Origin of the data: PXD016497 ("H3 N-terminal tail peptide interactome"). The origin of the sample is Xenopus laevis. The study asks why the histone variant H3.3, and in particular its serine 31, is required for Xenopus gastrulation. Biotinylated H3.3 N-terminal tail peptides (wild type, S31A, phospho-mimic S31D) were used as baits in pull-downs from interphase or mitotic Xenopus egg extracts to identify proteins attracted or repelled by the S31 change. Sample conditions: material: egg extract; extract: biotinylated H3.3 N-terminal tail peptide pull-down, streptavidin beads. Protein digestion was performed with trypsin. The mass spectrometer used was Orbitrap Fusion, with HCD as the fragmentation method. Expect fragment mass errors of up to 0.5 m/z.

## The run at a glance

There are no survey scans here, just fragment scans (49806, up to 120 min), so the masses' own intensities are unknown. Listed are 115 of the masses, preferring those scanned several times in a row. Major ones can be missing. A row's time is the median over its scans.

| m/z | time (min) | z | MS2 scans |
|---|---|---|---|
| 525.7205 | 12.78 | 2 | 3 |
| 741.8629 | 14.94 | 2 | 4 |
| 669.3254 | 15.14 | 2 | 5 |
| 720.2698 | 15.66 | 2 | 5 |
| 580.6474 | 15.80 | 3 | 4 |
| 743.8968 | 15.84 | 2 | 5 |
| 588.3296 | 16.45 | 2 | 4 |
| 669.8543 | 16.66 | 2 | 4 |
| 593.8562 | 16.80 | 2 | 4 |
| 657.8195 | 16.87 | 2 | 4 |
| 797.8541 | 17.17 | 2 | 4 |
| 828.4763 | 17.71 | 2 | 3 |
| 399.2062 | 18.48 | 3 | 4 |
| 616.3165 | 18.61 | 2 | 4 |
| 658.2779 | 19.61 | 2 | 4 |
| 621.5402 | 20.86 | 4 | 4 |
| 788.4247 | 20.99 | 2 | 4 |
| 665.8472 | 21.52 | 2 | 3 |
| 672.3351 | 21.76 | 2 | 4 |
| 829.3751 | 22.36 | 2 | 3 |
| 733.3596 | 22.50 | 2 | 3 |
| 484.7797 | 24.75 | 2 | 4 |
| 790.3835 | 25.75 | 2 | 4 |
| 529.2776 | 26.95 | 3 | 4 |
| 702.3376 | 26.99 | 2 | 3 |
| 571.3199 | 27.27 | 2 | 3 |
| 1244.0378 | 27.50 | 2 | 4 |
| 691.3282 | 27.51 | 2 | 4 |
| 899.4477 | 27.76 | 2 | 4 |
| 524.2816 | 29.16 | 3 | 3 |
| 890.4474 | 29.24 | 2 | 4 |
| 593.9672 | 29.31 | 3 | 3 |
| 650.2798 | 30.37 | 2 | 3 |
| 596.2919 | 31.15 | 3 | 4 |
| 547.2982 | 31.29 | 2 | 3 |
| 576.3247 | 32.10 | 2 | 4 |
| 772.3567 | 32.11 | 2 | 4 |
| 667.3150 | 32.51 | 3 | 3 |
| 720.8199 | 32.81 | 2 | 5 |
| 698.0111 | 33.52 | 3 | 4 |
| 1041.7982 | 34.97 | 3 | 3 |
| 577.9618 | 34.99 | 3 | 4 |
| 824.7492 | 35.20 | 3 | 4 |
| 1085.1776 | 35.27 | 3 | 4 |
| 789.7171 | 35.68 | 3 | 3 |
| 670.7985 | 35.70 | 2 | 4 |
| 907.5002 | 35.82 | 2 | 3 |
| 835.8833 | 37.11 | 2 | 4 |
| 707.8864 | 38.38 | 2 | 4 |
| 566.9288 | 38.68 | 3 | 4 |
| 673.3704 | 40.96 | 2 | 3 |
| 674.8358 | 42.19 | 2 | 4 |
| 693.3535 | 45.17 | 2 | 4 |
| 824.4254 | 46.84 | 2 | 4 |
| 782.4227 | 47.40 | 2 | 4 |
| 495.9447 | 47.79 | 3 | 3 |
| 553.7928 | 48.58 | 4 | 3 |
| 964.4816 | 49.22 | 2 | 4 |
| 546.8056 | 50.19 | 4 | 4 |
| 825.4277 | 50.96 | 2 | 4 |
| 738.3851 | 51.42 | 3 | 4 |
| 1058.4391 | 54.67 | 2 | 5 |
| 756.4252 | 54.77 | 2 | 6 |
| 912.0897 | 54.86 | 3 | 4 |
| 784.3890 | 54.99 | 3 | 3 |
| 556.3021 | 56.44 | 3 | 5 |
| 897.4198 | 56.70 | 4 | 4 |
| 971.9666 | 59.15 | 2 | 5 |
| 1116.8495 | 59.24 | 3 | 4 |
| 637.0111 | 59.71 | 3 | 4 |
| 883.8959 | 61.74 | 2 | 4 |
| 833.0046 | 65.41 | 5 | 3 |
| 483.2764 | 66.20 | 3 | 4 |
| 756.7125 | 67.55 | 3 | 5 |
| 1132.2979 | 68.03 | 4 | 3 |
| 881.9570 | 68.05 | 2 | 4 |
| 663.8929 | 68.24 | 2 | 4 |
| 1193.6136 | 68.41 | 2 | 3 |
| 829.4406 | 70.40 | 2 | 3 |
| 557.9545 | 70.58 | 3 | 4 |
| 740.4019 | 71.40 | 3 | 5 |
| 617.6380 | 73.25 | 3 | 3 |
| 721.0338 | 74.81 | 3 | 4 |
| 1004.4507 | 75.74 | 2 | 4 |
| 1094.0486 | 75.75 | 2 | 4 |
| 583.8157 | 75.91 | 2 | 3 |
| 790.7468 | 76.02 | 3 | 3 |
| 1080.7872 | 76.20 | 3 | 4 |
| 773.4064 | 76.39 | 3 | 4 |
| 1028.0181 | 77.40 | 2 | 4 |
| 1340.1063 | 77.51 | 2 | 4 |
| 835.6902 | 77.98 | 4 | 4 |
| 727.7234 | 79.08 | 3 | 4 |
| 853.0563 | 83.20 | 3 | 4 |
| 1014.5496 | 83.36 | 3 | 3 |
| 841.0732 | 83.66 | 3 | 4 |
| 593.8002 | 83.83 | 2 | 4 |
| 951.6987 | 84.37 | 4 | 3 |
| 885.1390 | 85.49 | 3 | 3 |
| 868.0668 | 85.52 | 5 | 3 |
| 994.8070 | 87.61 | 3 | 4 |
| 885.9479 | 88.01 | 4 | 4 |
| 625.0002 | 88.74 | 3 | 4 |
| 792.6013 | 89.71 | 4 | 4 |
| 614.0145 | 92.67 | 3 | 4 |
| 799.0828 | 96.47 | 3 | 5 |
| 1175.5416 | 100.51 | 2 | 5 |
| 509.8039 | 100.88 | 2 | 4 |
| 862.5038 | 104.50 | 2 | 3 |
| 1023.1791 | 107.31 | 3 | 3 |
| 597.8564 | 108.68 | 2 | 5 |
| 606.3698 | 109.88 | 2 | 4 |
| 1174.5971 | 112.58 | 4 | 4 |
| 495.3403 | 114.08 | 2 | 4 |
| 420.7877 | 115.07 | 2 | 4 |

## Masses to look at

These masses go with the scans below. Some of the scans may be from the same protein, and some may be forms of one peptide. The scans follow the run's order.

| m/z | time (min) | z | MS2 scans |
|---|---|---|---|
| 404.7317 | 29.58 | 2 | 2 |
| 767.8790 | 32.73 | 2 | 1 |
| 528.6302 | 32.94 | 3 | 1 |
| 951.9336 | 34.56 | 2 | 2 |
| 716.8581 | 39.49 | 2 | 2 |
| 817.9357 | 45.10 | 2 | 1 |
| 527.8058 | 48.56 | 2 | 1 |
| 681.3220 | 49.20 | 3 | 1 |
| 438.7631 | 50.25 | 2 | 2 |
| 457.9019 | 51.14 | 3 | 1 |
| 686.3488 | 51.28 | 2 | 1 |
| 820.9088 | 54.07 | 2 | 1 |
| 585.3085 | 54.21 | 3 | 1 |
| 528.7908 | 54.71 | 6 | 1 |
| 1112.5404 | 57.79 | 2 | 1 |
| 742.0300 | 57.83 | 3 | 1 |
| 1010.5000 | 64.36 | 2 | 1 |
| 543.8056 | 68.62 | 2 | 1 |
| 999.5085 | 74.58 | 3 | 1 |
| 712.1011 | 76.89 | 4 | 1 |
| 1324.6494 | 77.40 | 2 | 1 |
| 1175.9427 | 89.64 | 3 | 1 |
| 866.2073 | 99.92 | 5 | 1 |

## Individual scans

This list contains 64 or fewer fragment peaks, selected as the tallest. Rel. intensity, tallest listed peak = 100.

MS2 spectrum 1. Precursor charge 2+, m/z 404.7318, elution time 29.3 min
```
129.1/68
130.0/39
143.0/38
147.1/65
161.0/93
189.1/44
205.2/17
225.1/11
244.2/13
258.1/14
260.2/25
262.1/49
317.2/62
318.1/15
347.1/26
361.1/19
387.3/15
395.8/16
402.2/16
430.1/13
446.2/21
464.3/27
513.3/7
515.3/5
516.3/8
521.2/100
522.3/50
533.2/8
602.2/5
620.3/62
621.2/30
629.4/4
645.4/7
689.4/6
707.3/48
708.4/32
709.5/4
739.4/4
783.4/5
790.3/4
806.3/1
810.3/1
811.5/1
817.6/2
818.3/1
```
Sequence: TSVGFGLK
Confidence in the match: 0.99
Other contenders: none
Identified fragments: 147.1 is y1 | 260.2 is y2 | 317.2 is y3 | 464.3 is y4 | 521.2 is y5 | 620.3 is y6 | 707.3 is y7 | 189.1 is b2 | 129.1 is y1-H2O | 689.4 is y7-H2O | 645.4 is b7-NH3 | 161.0 is a2 | 395.8 is prec-H2O 2+ | 621.2 is y6 13C

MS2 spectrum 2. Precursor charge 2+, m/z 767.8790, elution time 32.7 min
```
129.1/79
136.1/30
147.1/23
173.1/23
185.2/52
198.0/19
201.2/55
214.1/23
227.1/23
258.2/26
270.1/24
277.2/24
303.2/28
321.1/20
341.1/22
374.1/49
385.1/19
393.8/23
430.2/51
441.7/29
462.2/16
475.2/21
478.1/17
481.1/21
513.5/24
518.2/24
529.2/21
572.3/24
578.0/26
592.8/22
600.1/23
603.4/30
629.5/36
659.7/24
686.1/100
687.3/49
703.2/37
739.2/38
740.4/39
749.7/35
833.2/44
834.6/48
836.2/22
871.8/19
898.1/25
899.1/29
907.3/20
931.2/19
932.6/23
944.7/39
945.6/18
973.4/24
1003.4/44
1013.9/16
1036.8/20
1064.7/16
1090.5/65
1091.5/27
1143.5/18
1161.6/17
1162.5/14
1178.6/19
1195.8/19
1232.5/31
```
Sequence: SSQAASGLFPAGEANK
Confidence in the match: 0.99
Other contenders: none
Identified fragments: 147.1 is y1 | 518.2 is y5 | 686.1 is y7 | 833.2 is y8 | 1003.4 is y10 | 1090.5 is y11 | 1161.6 is y12 | 1232.5 is y13 | 303.2 is b3 | 374.1 is b4 | 129.1 is y1-H2O | 1143.5 is y12-H2O | 572.3 is b7-NH3 or y6-NH3 | 687.3 is y7 13C | 1091.5 is y11 13C | 1162.5 is y12 13C

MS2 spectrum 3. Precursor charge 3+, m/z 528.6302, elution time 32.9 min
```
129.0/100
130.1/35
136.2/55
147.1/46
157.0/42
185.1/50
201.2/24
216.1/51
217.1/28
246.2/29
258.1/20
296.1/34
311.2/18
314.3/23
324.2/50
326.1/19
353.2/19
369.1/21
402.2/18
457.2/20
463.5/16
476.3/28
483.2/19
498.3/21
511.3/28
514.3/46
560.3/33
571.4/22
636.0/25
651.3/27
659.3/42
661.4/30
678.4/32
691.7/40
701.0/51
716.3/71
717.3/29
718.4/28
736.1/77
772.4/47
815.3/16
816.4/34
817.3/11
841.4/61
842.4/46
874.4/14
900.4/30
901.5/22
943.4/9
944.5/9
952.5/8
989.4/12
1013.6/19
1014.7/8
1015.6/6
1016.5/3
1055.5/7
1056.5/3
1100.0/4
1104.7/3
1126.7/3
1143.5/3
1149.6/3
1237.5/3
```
Sequence: LAEEQLKIVEQQR
Confidence in the match: 0.99
Other contenders: none
Identified fragments: 216.1 is y3 2+ | 560.3 is y4 | 659.3 is y5 | 772.4 is y6 | 900.4 is y7 | 1013.6 is y8 | 571.4 is y9 2+ | 636.0 is y10 2+ | 736.1 is y12 2+ | 185.1 is b2 | 314.3 is b3 | 463.5 is b8 2+ | 498.3 is y8-H2O 2+ | 296.1 is b3-H2O | 157.0 is a2 or y1-H2O | 901.5 is y7 13C | 1014.7 is y8 13C

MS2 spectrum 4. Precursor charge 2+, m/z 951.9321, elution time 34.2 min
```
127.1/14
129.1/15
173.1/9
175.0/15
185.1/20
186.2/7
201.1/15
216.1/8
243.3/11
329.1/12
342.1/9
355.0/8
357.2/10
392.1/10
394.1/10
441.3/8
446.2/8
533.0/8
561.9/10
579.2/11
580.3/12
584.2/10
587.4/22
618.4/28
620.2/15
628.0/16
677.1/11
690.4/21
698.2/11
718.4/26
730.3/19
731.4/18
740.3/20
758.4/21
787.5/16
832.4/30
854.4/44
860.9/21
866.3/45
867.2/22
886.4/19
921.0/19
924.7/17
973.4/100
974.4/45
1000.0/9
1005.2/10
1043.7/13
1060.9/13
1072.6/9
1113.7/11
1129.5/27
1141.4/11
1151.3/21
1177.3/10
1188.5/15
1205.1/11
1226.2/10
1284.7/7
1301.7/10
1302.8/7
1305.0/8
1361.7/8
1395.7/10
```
Sequence: TAPSGSTGDGVPDAGTGNWR
Confidence in the match: 0.90
Other contenders: none
Identified fragments: 175.0 is y1 | 690.4 is y6 | 973.4 is y9 | 1072.6 is y10 | 1129.5 is y11 | 1301.7 is y13 | 866.3 is y18 2+ | 173.1 is b2 | 357.2 is b4 | 1284.7 is y13-NH3 | 584.2 is b7-H2O | 329.1 is a4 | 974.4 is y9 13C | 1302.8 is y13 13C

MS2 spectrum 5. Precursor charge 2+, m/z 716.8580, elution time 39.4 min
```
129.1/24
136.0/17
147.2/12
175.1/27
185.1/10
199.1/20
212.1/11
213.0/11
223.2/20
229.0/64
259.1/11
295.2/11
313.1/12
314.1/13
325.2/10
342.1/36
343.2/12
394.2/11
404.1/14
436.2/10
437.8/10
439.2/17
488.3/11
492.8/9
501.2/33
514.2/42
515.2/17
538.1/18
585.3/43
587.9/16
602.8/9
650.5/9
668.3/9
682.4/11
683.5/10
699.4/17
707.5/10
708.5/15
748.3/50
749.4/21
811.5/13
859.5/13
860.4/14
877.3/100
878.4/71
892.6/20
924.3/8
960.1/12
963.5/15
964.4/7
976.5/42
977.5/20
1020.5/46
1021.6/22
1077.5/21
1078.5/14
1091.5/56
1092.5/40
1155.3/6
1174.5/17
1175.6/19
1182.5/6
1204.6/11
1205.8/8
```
Sequence: SGGGPTVEYAPLER
Confidence in the match: 0.99
Other contenders: none
Identified fragments: 175.1 is y1 | 514.2 is y4 | 585.3 is y5 | 748.3 is y6 | 877.3 is y7 | 976.5 is y8 | 1077.5 is y9 | 1174.5 is y10 | 587.9 is y10 2+ | 259.1 is b4 | 860.4 is y7-NH3 | 538.1 is b7-H2O | 439.2 is b6-H2O or y7 2+ | 136.0 is Imm-Y | 515.2 is y4 13C | 749.4 is y6 13C | 878.4 is y7 13C | 977.5 is y8 13C | 1078.5 is y9 13C

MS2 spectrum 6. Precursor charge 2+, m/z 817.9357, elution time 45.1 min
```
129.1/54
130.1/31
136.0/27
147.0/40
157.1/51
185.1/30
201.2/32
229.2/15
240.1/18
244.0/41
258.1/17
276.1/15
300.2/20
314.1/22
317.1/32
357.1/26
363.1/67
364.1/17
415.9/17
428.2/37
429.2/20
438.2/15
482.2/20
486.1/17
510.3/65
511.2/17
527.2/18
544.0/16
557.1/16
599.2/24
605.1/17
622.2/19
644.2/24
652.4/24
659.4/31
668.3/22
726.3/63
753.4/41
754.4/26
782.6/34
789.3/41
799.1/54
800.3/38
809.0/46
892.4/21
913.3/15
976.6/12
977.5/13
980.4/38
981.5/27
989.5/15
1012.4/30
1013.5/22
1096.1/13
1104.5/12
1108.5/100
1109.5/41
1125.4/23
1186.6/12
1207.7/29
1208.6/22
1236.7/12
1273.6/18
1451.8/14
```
Sequence: ALDQVKEEVIFSEK
Confidence in the match: 0.99
Other contenders: none
Identified fragments: 147.0 is y1 | 276.1 is y2 | 363.1 is y3 | 510.3 is y4 | 980.4 is y8 | 1108.5 is y9 | 1207.7 is y10 | 668.3 is y11 2+ | 726.3 is y12 2+ | 782.6 is y13 2+ | 185.1 is b2 | 300.2 is b3 | 428.2 is b4 | 527.2 is b5 | 913.3 is b8 | 1012.4 is b9 | 1125.4 is b10 | 129.1 is y1-H2O | 258.1 is y2-H2O | 157.1 is a2 | 809.0 is prec-H2O 2+ | 364.1 is y3 13C | 511.2 is y4 13C | 981.5 is y8 13C | 1013.5 is b9 13C | 1109.5 is y9 13C | 1208.6 is y10 13C

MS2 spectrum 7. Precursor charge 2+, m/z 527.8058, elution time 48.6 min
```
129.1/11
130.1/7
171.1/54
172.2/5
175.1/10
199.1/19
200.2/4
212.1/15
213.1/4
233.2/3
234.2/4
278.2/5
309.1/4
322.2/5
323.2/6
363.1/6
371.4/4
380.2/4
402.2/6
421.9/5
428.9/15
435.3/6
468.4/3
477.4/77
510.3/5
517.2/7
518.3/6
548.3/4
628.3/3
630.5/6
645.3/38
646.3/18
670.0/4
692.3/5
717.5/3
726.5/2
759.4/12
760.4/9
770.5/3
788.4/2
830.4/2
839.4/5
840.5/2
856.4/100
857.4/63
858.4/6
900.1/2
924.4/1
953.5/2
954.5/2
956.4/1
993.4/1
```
Sequence: TPPNPILFR
Confidence in the match: 0.99
Other contenders: none
Identified fragments: 175.1 is y1 | 322.2 is y2 | 435.3 is y3 | 548.3 is y4 | 645.3 is y5 | 323.2 is y5 2+ | 759.4 is y6 | 380.2 is y6 2+ | 856.4 is y7 | 428.9 is y7 2+ | 477.4 is y8 2+ | 199.1 is b2 | 628.3 is y5-NH3 | 839.4 is y7-NH3 | 278.2 is b3-H2O | 171.1 is a2 | 646.3 is y5 13C | 840.5 is y7-NH3 13C | 857.4 is y7 13C

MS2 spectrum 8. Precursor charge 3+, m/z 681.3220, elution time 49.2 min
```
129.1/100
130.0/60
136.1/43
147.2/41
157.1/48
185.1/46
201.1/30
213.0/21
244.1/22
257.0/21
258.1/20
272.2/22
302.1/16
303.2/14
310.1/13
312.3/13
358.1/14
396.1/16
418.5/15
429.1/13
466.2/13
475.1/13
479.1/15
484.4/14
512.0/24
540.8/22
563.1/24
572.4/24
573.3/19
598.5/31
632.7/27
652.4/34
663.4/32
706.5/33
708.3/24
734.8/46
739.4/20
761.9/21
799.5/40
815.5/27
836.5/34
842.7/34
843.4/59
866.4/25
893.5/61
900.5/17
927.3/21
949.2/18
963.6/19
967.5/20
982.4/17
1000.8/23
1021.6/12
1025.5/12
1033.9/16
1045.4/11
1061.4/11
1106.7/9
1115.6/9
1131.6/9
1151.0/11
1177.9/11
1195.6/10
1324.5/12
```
Sequence: AGQTSEGSEDLMKELYQR
Confidence in the match: 0.99
Other contenders: none
Identified fragments: 466.2 is y3 | 708.3 is y5 | 836.5 is y6 | 967.5 is y7 | 540.8 is y8 2+ | 1195.6 is y9 | 598.5 is y9 2+ | 1324.5 is y10 | 706.5 is y11 2+ | 734.8 is y12 2+ | 799.5 is y13 2+ | 842.7 is y14 2+ | 893.5 is y15 2+ | 129.1 is b2 | 257.0 is b3 | 358.1 is b4 | 157.1 is y1-H2O | 484.4 is y7 2+ or y12-H2O 3+ | 136.1 is Imm-Y

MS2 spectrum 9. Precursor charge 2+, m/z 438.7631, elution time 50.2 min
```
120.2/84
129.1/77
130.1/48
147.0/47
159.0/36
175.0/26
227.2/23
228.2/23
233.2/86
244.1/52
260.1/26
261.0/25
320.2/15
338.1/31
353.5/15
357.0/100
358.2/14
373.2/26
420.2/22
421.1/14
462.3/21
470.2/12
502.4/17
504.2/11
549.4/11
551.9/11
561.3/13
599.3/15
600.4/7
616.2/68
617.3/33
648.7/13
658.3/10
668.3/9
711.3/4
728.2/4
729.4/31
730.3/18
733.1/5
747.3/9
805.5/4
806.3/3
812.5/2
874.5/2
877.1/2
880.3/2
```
Sequence: FLNELIK
Confidence in the match: 0.95
Other contenders: none
Identified fragments: 147.0 is y1 | 260.1 is y2 | 373.2 is y3 | 502.4 is y4 | 616.2 is y5 | 729.4 is y6 | 504.2 is b4 | 129.1 is y1-H2O | 711.3 is y6-H2O | 357.0 is b3-H2O | 233.2 is a2 | 599.3 is b5-H2O or y5-NH3

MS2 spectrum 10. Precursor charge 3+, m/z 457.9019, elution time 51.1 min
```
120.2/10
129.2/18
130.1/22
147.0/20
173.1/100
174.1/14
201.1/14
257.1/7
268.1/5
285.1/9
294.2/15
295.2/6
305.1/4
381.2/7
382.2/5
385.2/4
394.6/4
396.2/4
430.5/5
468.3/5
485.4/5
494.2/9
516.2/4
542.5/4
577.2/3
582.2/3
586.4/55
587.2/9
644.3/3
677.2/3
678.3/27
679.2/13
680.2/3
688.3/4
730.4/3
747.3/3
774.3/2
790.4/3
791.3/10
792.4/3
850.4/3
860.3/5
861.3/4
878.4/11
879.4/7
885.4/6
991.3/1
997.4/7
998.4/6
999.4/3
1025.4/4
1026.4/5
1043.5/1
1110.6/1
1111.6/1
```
Sequence: SLSDRGFDLSFK
Confidence in the match: 0.99
Other contenders: none
Identified fragments: 147.0 is y1 | 294.2 is y2 | 381.2 is y3 | 494.2 is y4 | 305.1 is y5 2+ | 485.4 is y8 2+ | 586.4 is y10 2+ | 201.1 is b2 | 878.4 is b8 | 991.3 is b9 | 129.2 is y1-H2O | 130.1 is y1-NH3 | 577.2 is y10-H2O 2+ | 385.2 is b4-H2O | 173.1 is a2 | 120.2 is Imm-F | 879.4 is b8 13C

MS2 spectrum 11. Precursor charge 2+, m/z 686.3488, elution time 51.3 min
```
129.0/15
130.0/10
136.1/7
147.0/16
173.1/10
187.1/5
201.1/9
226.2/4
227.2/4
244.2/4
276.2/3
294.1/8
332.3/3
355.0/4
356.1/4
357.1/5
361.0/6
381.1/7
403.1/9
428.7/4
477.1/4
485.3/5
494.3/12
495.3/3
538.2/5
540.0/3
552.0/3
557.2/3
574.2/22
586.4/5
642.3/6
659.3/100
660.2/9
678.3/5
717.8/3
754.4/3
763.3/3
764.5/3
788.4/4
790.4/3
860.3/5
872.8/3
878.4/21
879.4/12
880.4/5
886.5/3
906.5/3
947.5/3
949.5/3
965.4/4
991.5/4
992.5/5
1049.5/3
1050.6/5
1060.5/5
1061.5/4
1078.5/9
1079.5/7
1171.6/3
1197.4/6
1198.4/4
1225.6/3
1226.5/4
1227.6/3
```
Same neutral mass as scan 10, in a different charge state and at about the same time. Recurring here: scan 10's b8, b9, y1, y2, y3, y4, y8 2+ and y10 2+.
Sequence: SLSDRGFDLSFK
Confidence in the match: 0.99
Other contenders: none
Identified fragments: 147.0 is y1 | 294.1 is y2 | 381.1 is y3 | 494.3 is y4 | 485.3 is y8 2+ | 1171.6 is y10 | 586.4 is y10 2+ | 201.1 is b2 | 403.1 is b4 | 763.3 is b7 | 878.4 is b8 | 991.5 is b9 | 1078.5 is b10 | 1225.6 is b11 | 129.0 is y1-H2O | 276.2 is y2-H2O | 1060.5 is b10-H2O | 173.1 is a2 | 495.3 is y4 13C | 879.4 is b8 13C | 1079.5 is b10 13C

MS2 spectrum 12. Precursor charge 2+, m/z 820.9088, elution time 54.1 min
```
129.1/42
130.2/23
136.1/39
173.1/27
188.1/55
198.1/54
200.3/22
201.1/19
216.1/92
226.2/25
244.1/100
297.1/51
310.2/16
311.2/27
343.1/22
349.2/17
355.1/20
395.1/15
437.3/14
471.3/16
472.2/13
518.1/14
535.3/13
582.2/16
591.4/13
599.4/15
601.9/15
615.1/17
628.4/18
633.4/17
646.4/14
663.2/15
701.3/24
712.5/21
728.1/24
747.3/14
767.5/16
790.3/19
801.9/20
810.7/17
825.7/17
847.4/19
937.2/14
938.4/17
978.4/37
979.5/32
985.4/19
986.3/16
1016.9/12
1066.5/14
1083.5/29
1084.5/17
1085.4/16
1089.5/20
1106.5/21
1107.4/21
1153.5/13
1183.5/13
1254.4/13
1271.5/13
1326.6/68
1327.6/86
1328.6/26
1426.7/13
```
Sequence: NTVGYQCYLQQVPK
Confidence in the match: 0.99
Other contenders: none
Identified fragments: 244.1 is y2 | 343.1 is y3 | 471.3 is y4 | 599.4 is y5 | 712.5 is y6 | 978.4 is y8 | 1106.5 is y9 | 1326.6 is y11 | 216.1 is b2 | 535.3 is b5 | 663.2 is b6 | 129.1 is y1-H2O | 226.2 is y2-H2O | 582.2 is y5-NH3 | 1089.5 is y9-NH3 | 198.1 is b2-H2O | 297.1 is b3-H2O | 355.1 is b4-NH3 | 646.4 is b6-NH3 | 1153.5 is b10-NH3 | 188.1 is a2 | 136.1 is Imm-Y

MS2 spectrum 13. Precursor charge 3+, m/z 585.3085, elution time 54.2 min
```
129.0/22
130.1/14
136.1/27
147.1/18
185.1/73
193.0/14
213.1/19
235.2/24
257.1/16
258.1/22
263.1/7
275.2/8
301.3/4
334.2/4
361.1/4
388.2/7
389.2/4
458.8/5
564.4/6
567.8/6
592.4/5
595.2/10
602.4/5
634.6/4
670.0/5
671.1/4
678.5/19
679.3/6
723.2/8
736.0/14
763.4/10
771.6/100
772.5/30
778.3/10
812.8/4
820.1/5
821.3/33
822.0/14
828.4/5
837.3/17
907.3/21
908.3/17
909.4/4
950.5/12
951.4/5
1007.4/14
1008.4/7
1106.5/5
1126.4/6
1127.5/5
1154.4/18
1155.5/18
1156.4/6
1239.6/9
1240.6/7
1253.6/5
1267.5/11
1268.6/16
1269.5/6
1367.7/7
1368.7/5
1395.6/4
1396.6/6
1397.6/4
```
Sequence: IVADSIRDEYGFLQK
Confidence in the match: 0.99
Other contenders: none
Identified fragments: 147.1 is y1 | 275.2 is y2 | 388.2 is y3 | 592.4 is y5 | 1268.6 is y10 | 678.5 is y11 2+ | 736.0 is y12 2+ | 771.6 is y13 2+ | 821.3 is y14 2+ | 213.1 is b2 | 129.0 is y1-H2O | 257.1 is y2-H2O | 258.1 is y2-NH3 | 185.1 is a2 | 136.1 is Imm-Y | 1269.5 is y10 13C

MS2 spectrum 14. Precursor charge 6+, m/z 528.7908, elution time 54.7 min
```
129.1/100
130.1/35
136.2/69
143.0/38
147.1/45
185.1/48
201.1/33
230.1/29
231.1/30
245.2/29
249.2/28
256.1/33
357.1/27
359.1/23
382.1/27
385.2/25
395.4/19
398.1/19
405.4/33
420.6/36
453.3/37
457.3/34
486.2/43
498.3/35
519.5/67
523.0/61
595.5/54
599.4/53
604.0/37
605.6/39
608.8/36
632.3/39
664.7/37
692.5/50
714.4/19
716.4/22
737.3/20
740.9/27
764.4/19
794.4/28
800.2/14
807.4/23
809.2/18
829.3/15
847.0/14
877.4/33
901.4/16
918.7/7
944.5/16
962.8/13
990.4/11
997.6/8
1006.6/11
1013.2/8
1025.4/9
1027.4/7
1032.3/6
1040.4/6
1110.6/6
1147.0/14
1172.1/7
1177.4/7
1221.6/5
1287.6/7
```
Sequence: unidentified

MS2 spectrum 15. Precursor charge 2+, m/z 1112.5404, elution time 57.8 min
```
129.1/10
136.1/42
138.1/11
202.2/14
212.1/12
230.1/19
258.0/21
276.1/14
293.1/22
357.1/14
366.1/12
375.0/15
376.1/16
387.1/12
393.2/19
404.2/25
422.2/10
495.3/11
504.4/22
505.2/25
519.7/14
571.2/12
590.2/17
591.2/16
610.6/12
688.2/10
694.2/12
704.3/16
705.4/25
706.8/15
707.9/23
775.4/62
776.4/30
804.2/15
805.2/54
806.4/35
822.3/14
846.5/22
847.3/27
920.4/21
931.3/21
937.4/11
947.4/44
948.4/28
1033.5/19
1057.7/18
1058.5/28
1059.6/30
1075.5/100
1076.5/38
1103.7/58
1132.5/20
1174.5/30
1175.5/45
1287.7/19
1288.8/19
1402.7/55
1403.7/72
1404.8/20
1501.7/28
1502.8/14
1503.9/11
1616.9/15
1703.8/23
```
Sequence: QTYESNVDLVQTAANSVQEK
Confidence in the match: 0.99
Other contenders: none
Identified fragments: 276.1 is y2 | 404.2 is y3 | 590.2 is y5 | 704.3 is y6 | 775.4 is y7 | 846.5 is y8 | 947.4 is y9 | 1075.5 is y10 | 1174.5 is y11 | 1287.7 is y12 | 1402.7 is y13 | 1501.7 is y14 | 230.1 is b2 | 393.2 is b3 | 822.3 is b7 | 937.4 is b8 | 129.1 is y1-H2O | 387.1 is y3-NH3 | 1058.5 is y10-NH3 | 212.1 is b2-H2O | 375.0 is b3-H2O | 376.1 is b3-NH3 | 505.2 is b4-NH3 | 804.2 is b7-H2O | 805.2 is b7-NH3 | 920.4 is b8-NH3 | 1033.5 is b9-NH3 | 1132.5 is b10-NH3 | 1703.8 is b16-H2O | 202.2 is a2 | 1103.7 is prec-H2O 2+ | 136.1 is Imm-Y | 776.4 is y7 13C | 806.4 is b7-NH3 13C | 948.4 is y9 13C | 1076.5 is y10 13C | 1288.8 is y12 13C | 1502.8 is y14 13C

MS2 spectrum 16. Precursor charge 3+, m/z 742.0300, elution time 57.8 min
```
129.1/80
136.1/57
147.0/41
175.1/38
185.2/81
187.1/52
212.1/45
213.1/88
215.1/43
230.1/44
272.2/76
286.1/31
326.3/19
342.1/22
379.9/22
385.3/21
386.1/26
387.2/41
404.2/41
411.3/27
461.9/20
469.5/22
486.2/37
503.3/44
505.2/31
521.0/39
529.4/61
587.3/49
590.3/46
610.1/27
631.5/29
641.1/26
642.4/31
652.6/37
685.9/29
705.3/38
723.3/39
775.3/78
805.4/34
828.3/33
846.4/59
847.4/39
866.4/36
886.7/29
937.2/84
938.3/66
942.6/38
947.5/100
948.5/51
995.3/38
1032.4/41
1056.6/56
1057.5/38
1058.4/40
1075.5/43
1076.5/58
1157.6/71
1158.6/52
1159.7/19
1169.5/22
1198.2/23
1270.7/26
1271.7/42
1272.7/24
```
The same neutral mass as scan 15, in a different charge state and at about the same time. Recurring here: scan 15's b2, y3, y5, y7, y8, y9 and y10.
Sequence: QTYESNVDLVQTAANSVQEK
Confidence in the match: 0.99
Other contenders: none
Identified fragments: 147.0 is y1 | 404.2 is y3 | 503.3 is y4 | 590.3 is y5 | 775.3 is y7 | 846.4 is y8 | 947.5 is y9 | 1075.5 is y10 | 230.1 is b2 | 723.3 is b6 | 386.1 is y3-H2O | 1270.7 is y12-NH3 | 705.3 is b6-H2O | 1032.4 is b9-H2O | 136.1 is Imm-Y | 847.4 is y8 13C | 948.5 is y9 13C

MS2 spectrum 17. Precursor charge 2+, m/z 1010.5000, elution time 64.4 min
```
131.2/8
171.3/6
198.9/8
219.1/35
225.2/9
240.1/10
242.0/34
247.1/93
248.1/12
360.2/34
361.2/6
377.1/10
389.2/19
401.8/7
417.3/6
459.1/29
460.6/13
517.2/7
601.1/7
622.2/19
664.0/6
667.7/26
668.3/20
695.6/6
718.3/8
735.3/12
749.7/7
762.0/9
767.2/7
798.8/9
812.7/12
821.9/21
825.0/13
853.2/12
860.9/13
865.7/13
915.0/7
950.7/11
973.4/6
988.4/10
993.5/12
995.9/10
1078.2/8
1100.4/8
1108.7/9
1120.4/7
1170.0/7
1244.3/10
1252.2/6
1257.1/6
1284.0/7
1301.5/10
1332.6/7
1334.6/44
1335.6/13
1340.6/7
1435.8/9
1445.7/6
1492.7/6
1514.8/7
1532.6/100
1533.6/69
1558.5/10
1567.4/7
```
Sequence: VFLQPTPEDEEIYGPGTK
Confidence in the match: 0.99
Other contenders: none
Identified fragments: 248.1 is y2 | 459.1 is y5 | 622.2 is y6 | 735.3 is y7 | 993.5 is y9 | 1334.6 is y12 | 667.7 is y12 2+ | 1532.6 is y14 | 247.1 is b2 | 360.2 is b3 | 1514.8 is y14-H2O | 821.9 is y15-H2O 2+ | 668.3 is b6-H2O | 219.1 is a2 | 718.3 is y7-NH3 or y13 2+ | 361.2 is b3 13C | 1335.6 is y12 13C | 1533.6 is y14 13C

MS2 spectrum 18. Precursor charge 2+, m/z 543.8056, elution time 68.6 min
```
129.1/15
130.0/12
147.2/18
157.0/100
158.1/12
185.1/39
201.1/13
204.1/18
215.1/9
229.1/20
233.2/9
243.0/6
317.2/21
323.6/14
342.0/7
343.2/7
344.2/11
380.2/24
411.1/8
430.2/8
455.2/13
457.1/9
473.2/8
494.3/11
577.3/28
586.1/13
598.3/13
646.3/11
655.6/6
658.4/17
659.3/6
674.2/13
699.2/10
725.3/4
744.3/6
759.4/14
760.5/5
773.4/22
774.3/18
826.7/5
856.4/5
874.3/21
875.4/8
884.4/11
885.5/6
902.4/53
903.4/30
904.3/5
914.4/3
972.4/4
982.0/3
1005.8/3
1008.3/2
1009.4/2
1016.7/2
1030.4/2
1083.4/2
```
Sequence: ALEDLDLLGK
Confidence in the match: 0.95
Other contenders: none
Identified fragments: 147.2 is y1 | 204.1 is y2 | 317.2 is y3 | 430.2 is y4 | 658.4 is y6 | 773.4 is y7 | 902.4 is y8 | 185.1 is b2 | 129.1 is y1-H2O | 884.4 is y8-H2O | 411.1 is b4-H2O | 157.0 is a2 | 659.3 is y6 13C | 903.4 is y8 13C

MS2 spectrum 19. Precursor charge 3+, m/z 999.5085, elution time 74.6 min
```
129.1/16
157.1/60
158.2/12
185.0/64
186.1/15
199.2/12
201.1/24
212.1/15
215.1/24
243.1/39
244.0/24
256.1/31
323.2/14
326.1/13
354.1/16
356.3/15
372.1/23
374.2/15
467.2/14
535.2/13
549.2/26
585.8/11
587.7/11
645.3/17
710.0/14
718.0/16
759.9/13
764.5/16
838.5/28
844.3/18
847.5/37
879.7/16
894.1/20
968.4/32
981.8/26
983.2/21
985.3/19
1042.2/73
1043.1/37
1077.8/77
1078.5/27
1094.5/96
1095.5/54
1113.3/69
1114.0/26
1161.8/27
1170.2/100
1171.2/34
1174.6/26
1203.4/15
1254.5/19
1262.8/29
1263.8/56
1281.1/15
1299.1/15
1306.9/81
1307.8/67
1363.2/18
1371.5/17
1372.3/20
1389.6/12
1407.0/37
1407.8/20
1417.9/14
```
Sequence: ALAESWNAAFLESTAKENQTAVDVFKR
Confidence in the match: 0.99
Other contenders: none
Identified fragments: 549.2 is y4 | 718.0 is y12 2+ | 847.5 is y15 2+ | 968.4 is y17 2+ | 1042.2 is y18 2+ | 1077.8 is y19 2+ | 1113.3 is y20 2+ | 1170.2 is y21 2+ | 1371.5 is y24 2+ | 1407.0 is y25 2+ | 185.0 is b2 | 256.1 is b3 | 1174.6 is b11 | 838.5 is y15-H2O 2+ | 157.1 is a2 or y1-H2O | 1306.9 is y23 2+ or y11

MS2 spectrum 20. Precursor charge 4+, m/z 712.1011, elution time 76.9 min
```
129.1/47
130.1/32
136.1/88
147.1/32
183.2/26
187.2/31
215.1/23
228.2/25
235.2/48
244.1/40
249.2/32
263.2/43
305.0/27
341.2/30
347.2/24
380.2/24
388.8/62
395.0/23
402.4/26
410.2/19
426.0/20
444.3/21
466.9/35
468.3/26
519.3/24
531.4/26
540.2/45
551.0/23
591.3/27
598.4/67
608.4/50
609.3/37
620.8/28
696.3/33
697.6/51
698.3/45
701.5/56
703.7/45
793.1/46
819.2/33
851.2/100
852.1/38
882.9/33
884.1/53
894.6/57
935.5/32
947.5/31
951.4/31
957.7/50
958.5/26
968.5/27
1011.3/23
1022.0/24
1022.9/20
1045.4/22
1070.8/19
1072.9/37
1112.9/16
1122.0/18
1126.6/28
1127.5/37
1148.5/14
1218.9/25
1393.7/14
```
Sequence: QRHEGPVQFEEDPFGLDKFLEEAK
Confidence in the match: 0.90
Other contenders: none
Identified fragments: 147.1 is y1 | 347.2 is y3 | 1393.7 is y12 | 697.6 is y12 2+ | 819.2 is y14 2+ | 884.1 is y15 2+ | 957.7 is y16 2+ | 1022.0 is y17 2+ | 1148.5 is y20 2+ | 551.0 is b4 | 608.4 is b5 | 305.0 is b5 2+ | 466.9 is b8 2+ | 540.2 is b9 2+ | 129.1 is y1-H2O | 591.3 is b5-NH3

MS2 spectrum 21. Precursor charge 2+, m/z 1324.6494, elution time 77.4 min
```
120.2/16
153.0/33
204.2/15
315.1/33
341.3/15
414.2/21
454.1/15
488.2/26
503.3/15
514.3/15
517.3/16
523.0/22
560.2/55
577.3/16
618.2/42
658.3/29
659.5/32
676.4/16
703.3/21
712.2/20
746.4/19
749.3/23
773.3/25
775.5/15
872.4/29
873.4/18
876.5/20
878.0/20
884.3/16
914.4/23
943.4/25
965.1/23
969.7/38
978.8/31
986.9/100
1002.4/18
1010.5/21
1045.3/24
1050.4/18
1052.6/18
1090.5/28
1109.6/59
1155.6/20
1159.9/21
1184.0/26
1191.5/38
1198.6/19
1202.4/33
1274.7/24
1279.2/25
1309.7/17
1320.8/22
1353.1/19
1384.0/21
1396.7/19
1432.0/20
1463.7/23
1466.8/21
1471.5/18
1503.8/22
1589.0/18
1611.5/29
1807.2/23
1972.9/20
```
Sequence: SNLDFVPENIEFTPAVQKPDDSGK with an M+1 precursor
Confidence in the match: 0.80
Other contenders: something else [0.20]
Identified fragments: 204.2 is y2 | 618.2 is y6 | 746.4 is y7 | 986.9 is y18 2+ | 1109.6 is y20 2+ | 315.1 is b3 | 577.3 is b5 | 676.4 is b6 | 773.3 is b7 | 560.2 is b5-NH3 | 658.3 is b6-H2O | 884.3 is b8-H2O | 120.2 is Imm-F

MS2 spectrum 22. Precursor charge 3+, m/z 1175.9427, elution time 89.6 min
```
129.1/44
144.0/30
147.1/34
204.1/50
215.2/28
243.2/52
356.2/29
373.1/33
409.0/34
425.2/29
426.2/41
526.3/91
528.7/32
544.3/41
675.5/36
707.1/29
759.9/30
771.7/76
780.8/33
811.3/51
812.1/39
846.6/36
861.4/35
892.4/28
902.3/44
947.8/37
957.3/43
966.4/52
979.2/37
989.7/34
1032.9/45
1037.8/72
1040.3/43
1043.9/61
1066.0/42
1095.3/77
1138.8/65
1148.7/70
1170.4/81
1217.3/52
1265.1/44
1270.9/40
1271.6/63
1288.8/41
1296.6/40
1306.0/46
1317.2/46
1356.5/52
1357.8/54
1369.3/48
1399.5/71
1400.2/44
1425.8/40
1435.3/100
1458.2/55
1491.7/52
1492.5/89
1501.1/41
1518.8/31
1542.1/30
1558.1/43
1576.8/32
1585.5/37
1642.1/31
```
Sequence: IEISTIASN(+0.98)YHLEVNPSDAGNSDRVVIQELLK
Confidence in the match: 0.60
Other contenders: IEISTIASNYHLEVN(+0.98)PSDAGNSDRVVIQELLK [0.10]; IEISTIASNYHLEVNPSDAGNSDRVVIQ(+0.98)ELLK [0.05]; something else [0.25]
Identified fragments, taking the likeliest candidate: 147.1 is y1 | 373.1 is y3 | 707.1 is y12 2+ | 1148.7 is y21 2+ | 1217.3 is y22 2+ | 1356.5 is y24 2+ | 1400.2 is y25 2+ | 1435.3 is y26 2+ | 957.3 is y26 3+ | 1491.7 is y27 2+ | 1095.3 is y30 3+ | 243.2 is b2 | 356.2 is b3 | 544.3 is b5 | 892.4 is b16 2+ | 966.4 is b27 3+ | 129.1 is y1-H2O | 425.2 is b4-H2O | 215.2 is a2 | 1542.1 is y14 or y28 2+

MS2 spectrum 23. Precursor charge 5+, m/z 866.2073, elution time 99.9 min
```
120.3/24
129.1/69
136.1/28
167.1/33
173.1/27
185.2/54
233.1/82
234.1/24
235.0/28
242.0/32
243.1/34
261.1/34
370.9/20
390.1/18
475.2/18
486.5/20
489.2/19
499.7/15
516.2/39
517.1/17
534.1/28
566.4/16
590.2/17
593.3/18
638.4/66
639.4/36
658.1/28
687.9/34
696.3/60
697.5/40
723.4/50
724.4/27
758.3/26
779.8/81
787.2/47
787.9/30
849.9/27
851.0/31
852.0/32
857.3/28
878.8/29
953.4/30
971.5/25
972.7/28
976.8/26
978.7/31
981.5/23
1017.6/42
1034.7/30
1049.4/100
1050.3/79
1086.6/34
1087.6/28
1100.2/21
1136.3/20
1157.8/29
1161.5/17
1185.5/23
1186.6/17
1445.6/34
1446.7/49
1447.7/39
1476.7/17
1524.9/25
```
Sequence: EMFSGMLQSVAPPHEEFTDIKEVYDPYVDFKPFMSSK with an M+1 precursor
Confidence in the match: 0.80
Other contenders: EMFSGMLQ(+0.98)SVAPPHEEFTDIKEVYDPYVDFKPFMSSK [0.05]
Identified fragments, taking the likeliest candidate: 696.3 is y6 | 971.5 is y8 | 486.5 is y8 2+ | 1086.6 is y9 | 1185.5 is y10 | 593.3 is y10 2+ | 1445.6 is y12 | 723.4 is y12 2+ | 976.8 is y16 2+ | 1476.7 is y24 2+ | 1524.9 is y25 2+ | 1049.4 is y26 3+ | 261.1 is b2 | 129.1 is y1-H2O | 953.4 is y8-H2O | 243.1 is b2-H2O | 390.1 is b3-H2O | 534.1 is b5-H2O | 233.1 is a2 | 120.3 is Imm-F | 136.1 is Imm-Y | 1087.6 is y9 13C | 1186.6 is y10 13C

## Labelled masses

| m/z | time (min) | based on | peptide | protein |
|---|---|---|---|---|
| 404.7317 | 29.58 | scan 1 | TSVGFGLK | Nogo |
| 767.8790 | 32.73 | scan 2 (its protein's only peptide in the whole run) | SSQAASGLFPAGEANK | znf609.S (rests on one peptide) |
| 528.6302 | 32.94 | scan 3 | LAEEQLKIVEQQR | a variant or close relative of arglu1 |
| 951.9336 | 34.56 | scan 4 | TAPSGSTGDGVPDAGTGNWR | a variant or close relative of dnm1l.L |
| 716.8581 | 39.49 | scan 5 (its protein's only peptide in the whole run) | SGGGPTVEYAPLER | mboat7 (rests on one peptide) |
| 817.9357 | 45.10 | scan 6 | ALDQVKEEVIFSEK | Nogo |
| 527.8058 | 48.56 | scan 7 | TPPNPILFR | a variant or close relative of ddost |
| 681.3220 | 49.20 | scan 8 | AGQTSEGSEDLMKELYQR | gga1.L |
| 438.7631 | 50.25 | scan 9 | FLNELIK | gga1.L |
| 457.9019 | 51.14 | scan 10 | SLSDRGFDLSFK | ddost |
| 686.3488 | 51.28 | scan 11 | SLSDRGFDLSFK | ddost |
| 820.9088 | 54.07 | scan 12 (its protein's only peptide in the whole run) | NTVGYQCYLQQVPK | slbp2 (rests on one peptide) |
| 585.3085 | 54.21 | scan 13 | IVADSIRDEYGFLQK | dnm1l.L |
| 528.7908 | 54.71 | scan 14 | no label | - |
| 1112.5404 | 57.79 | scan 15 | QTYESNVDLVQTAANSVQEK | Nogo |
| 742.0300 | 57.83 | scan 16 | QTYESNVDLVQTAANSVQEK | Nogo |
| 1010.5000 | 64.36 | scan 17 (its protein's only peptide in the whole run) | VFLQPTPEDEEIYGPGTK | Tight junction protein ZO-2 (A0A974I103) (rests on one peptide) |
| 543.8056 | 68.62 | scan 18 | ALEDLDLLGK | gga1.L |
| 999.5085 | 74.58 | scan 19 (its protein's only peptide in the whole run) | ALAESWNAAFLESTAKENQTAVDVFKR | rheb.S (rests on one peptide) |
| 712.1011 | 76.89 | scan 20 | QRHEGPVQFEEDPFGLDKFLEEAK | snw1.L |
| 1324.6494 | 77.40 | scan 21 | SNLDFVPENIEFTPAVQKPDDSGK with an M+1 precursor (uncertain) | Nogo, if the peptide is right |
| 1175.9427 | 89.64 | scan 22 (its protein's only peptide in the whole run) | IEISTIASN(+0.98)YHLEVNPSDAGNSDRVVIQELLK (uncertain) | rfc3.L, if the peptide is right (rests on one peptide) |
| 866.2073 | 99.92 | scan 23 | EMFSGMLQSVAPPHEEFTDIKEVYDPYVDFKPFMSSK with an M+1 precursor (uncertain) | Nogo |

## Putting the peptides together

- Scans 1, 6, 15, 16 and 23: 4 peptides of Reticulon (Nogo, Q5JBS0). These scans cover residues 227-240, 268-304, 402-409 and 463-482 of its 1043 residues. Scan 21 may belong here too.
- Scans 4 and 13: 2 peptides of Dynamin-1-like protein (dnm1l.L, A0A8J1MGP2) or of its close relatives.
- Scans 7, 10 and 11: 2 peptides of Dolichyl-diphosphooligosaccharide--protein glycosyltransferase 48 kDa subunit (ddost, Q6GNR9) or of its close relatives.
- Scans 8, 9 and 18: 3 peptides of ADP-ribosylation factor-binding protein GGA1 (gga1.L, A0A1L8GNW8). These scans cover residues 86-92, 233-250 and 410-419 of its 624 residues.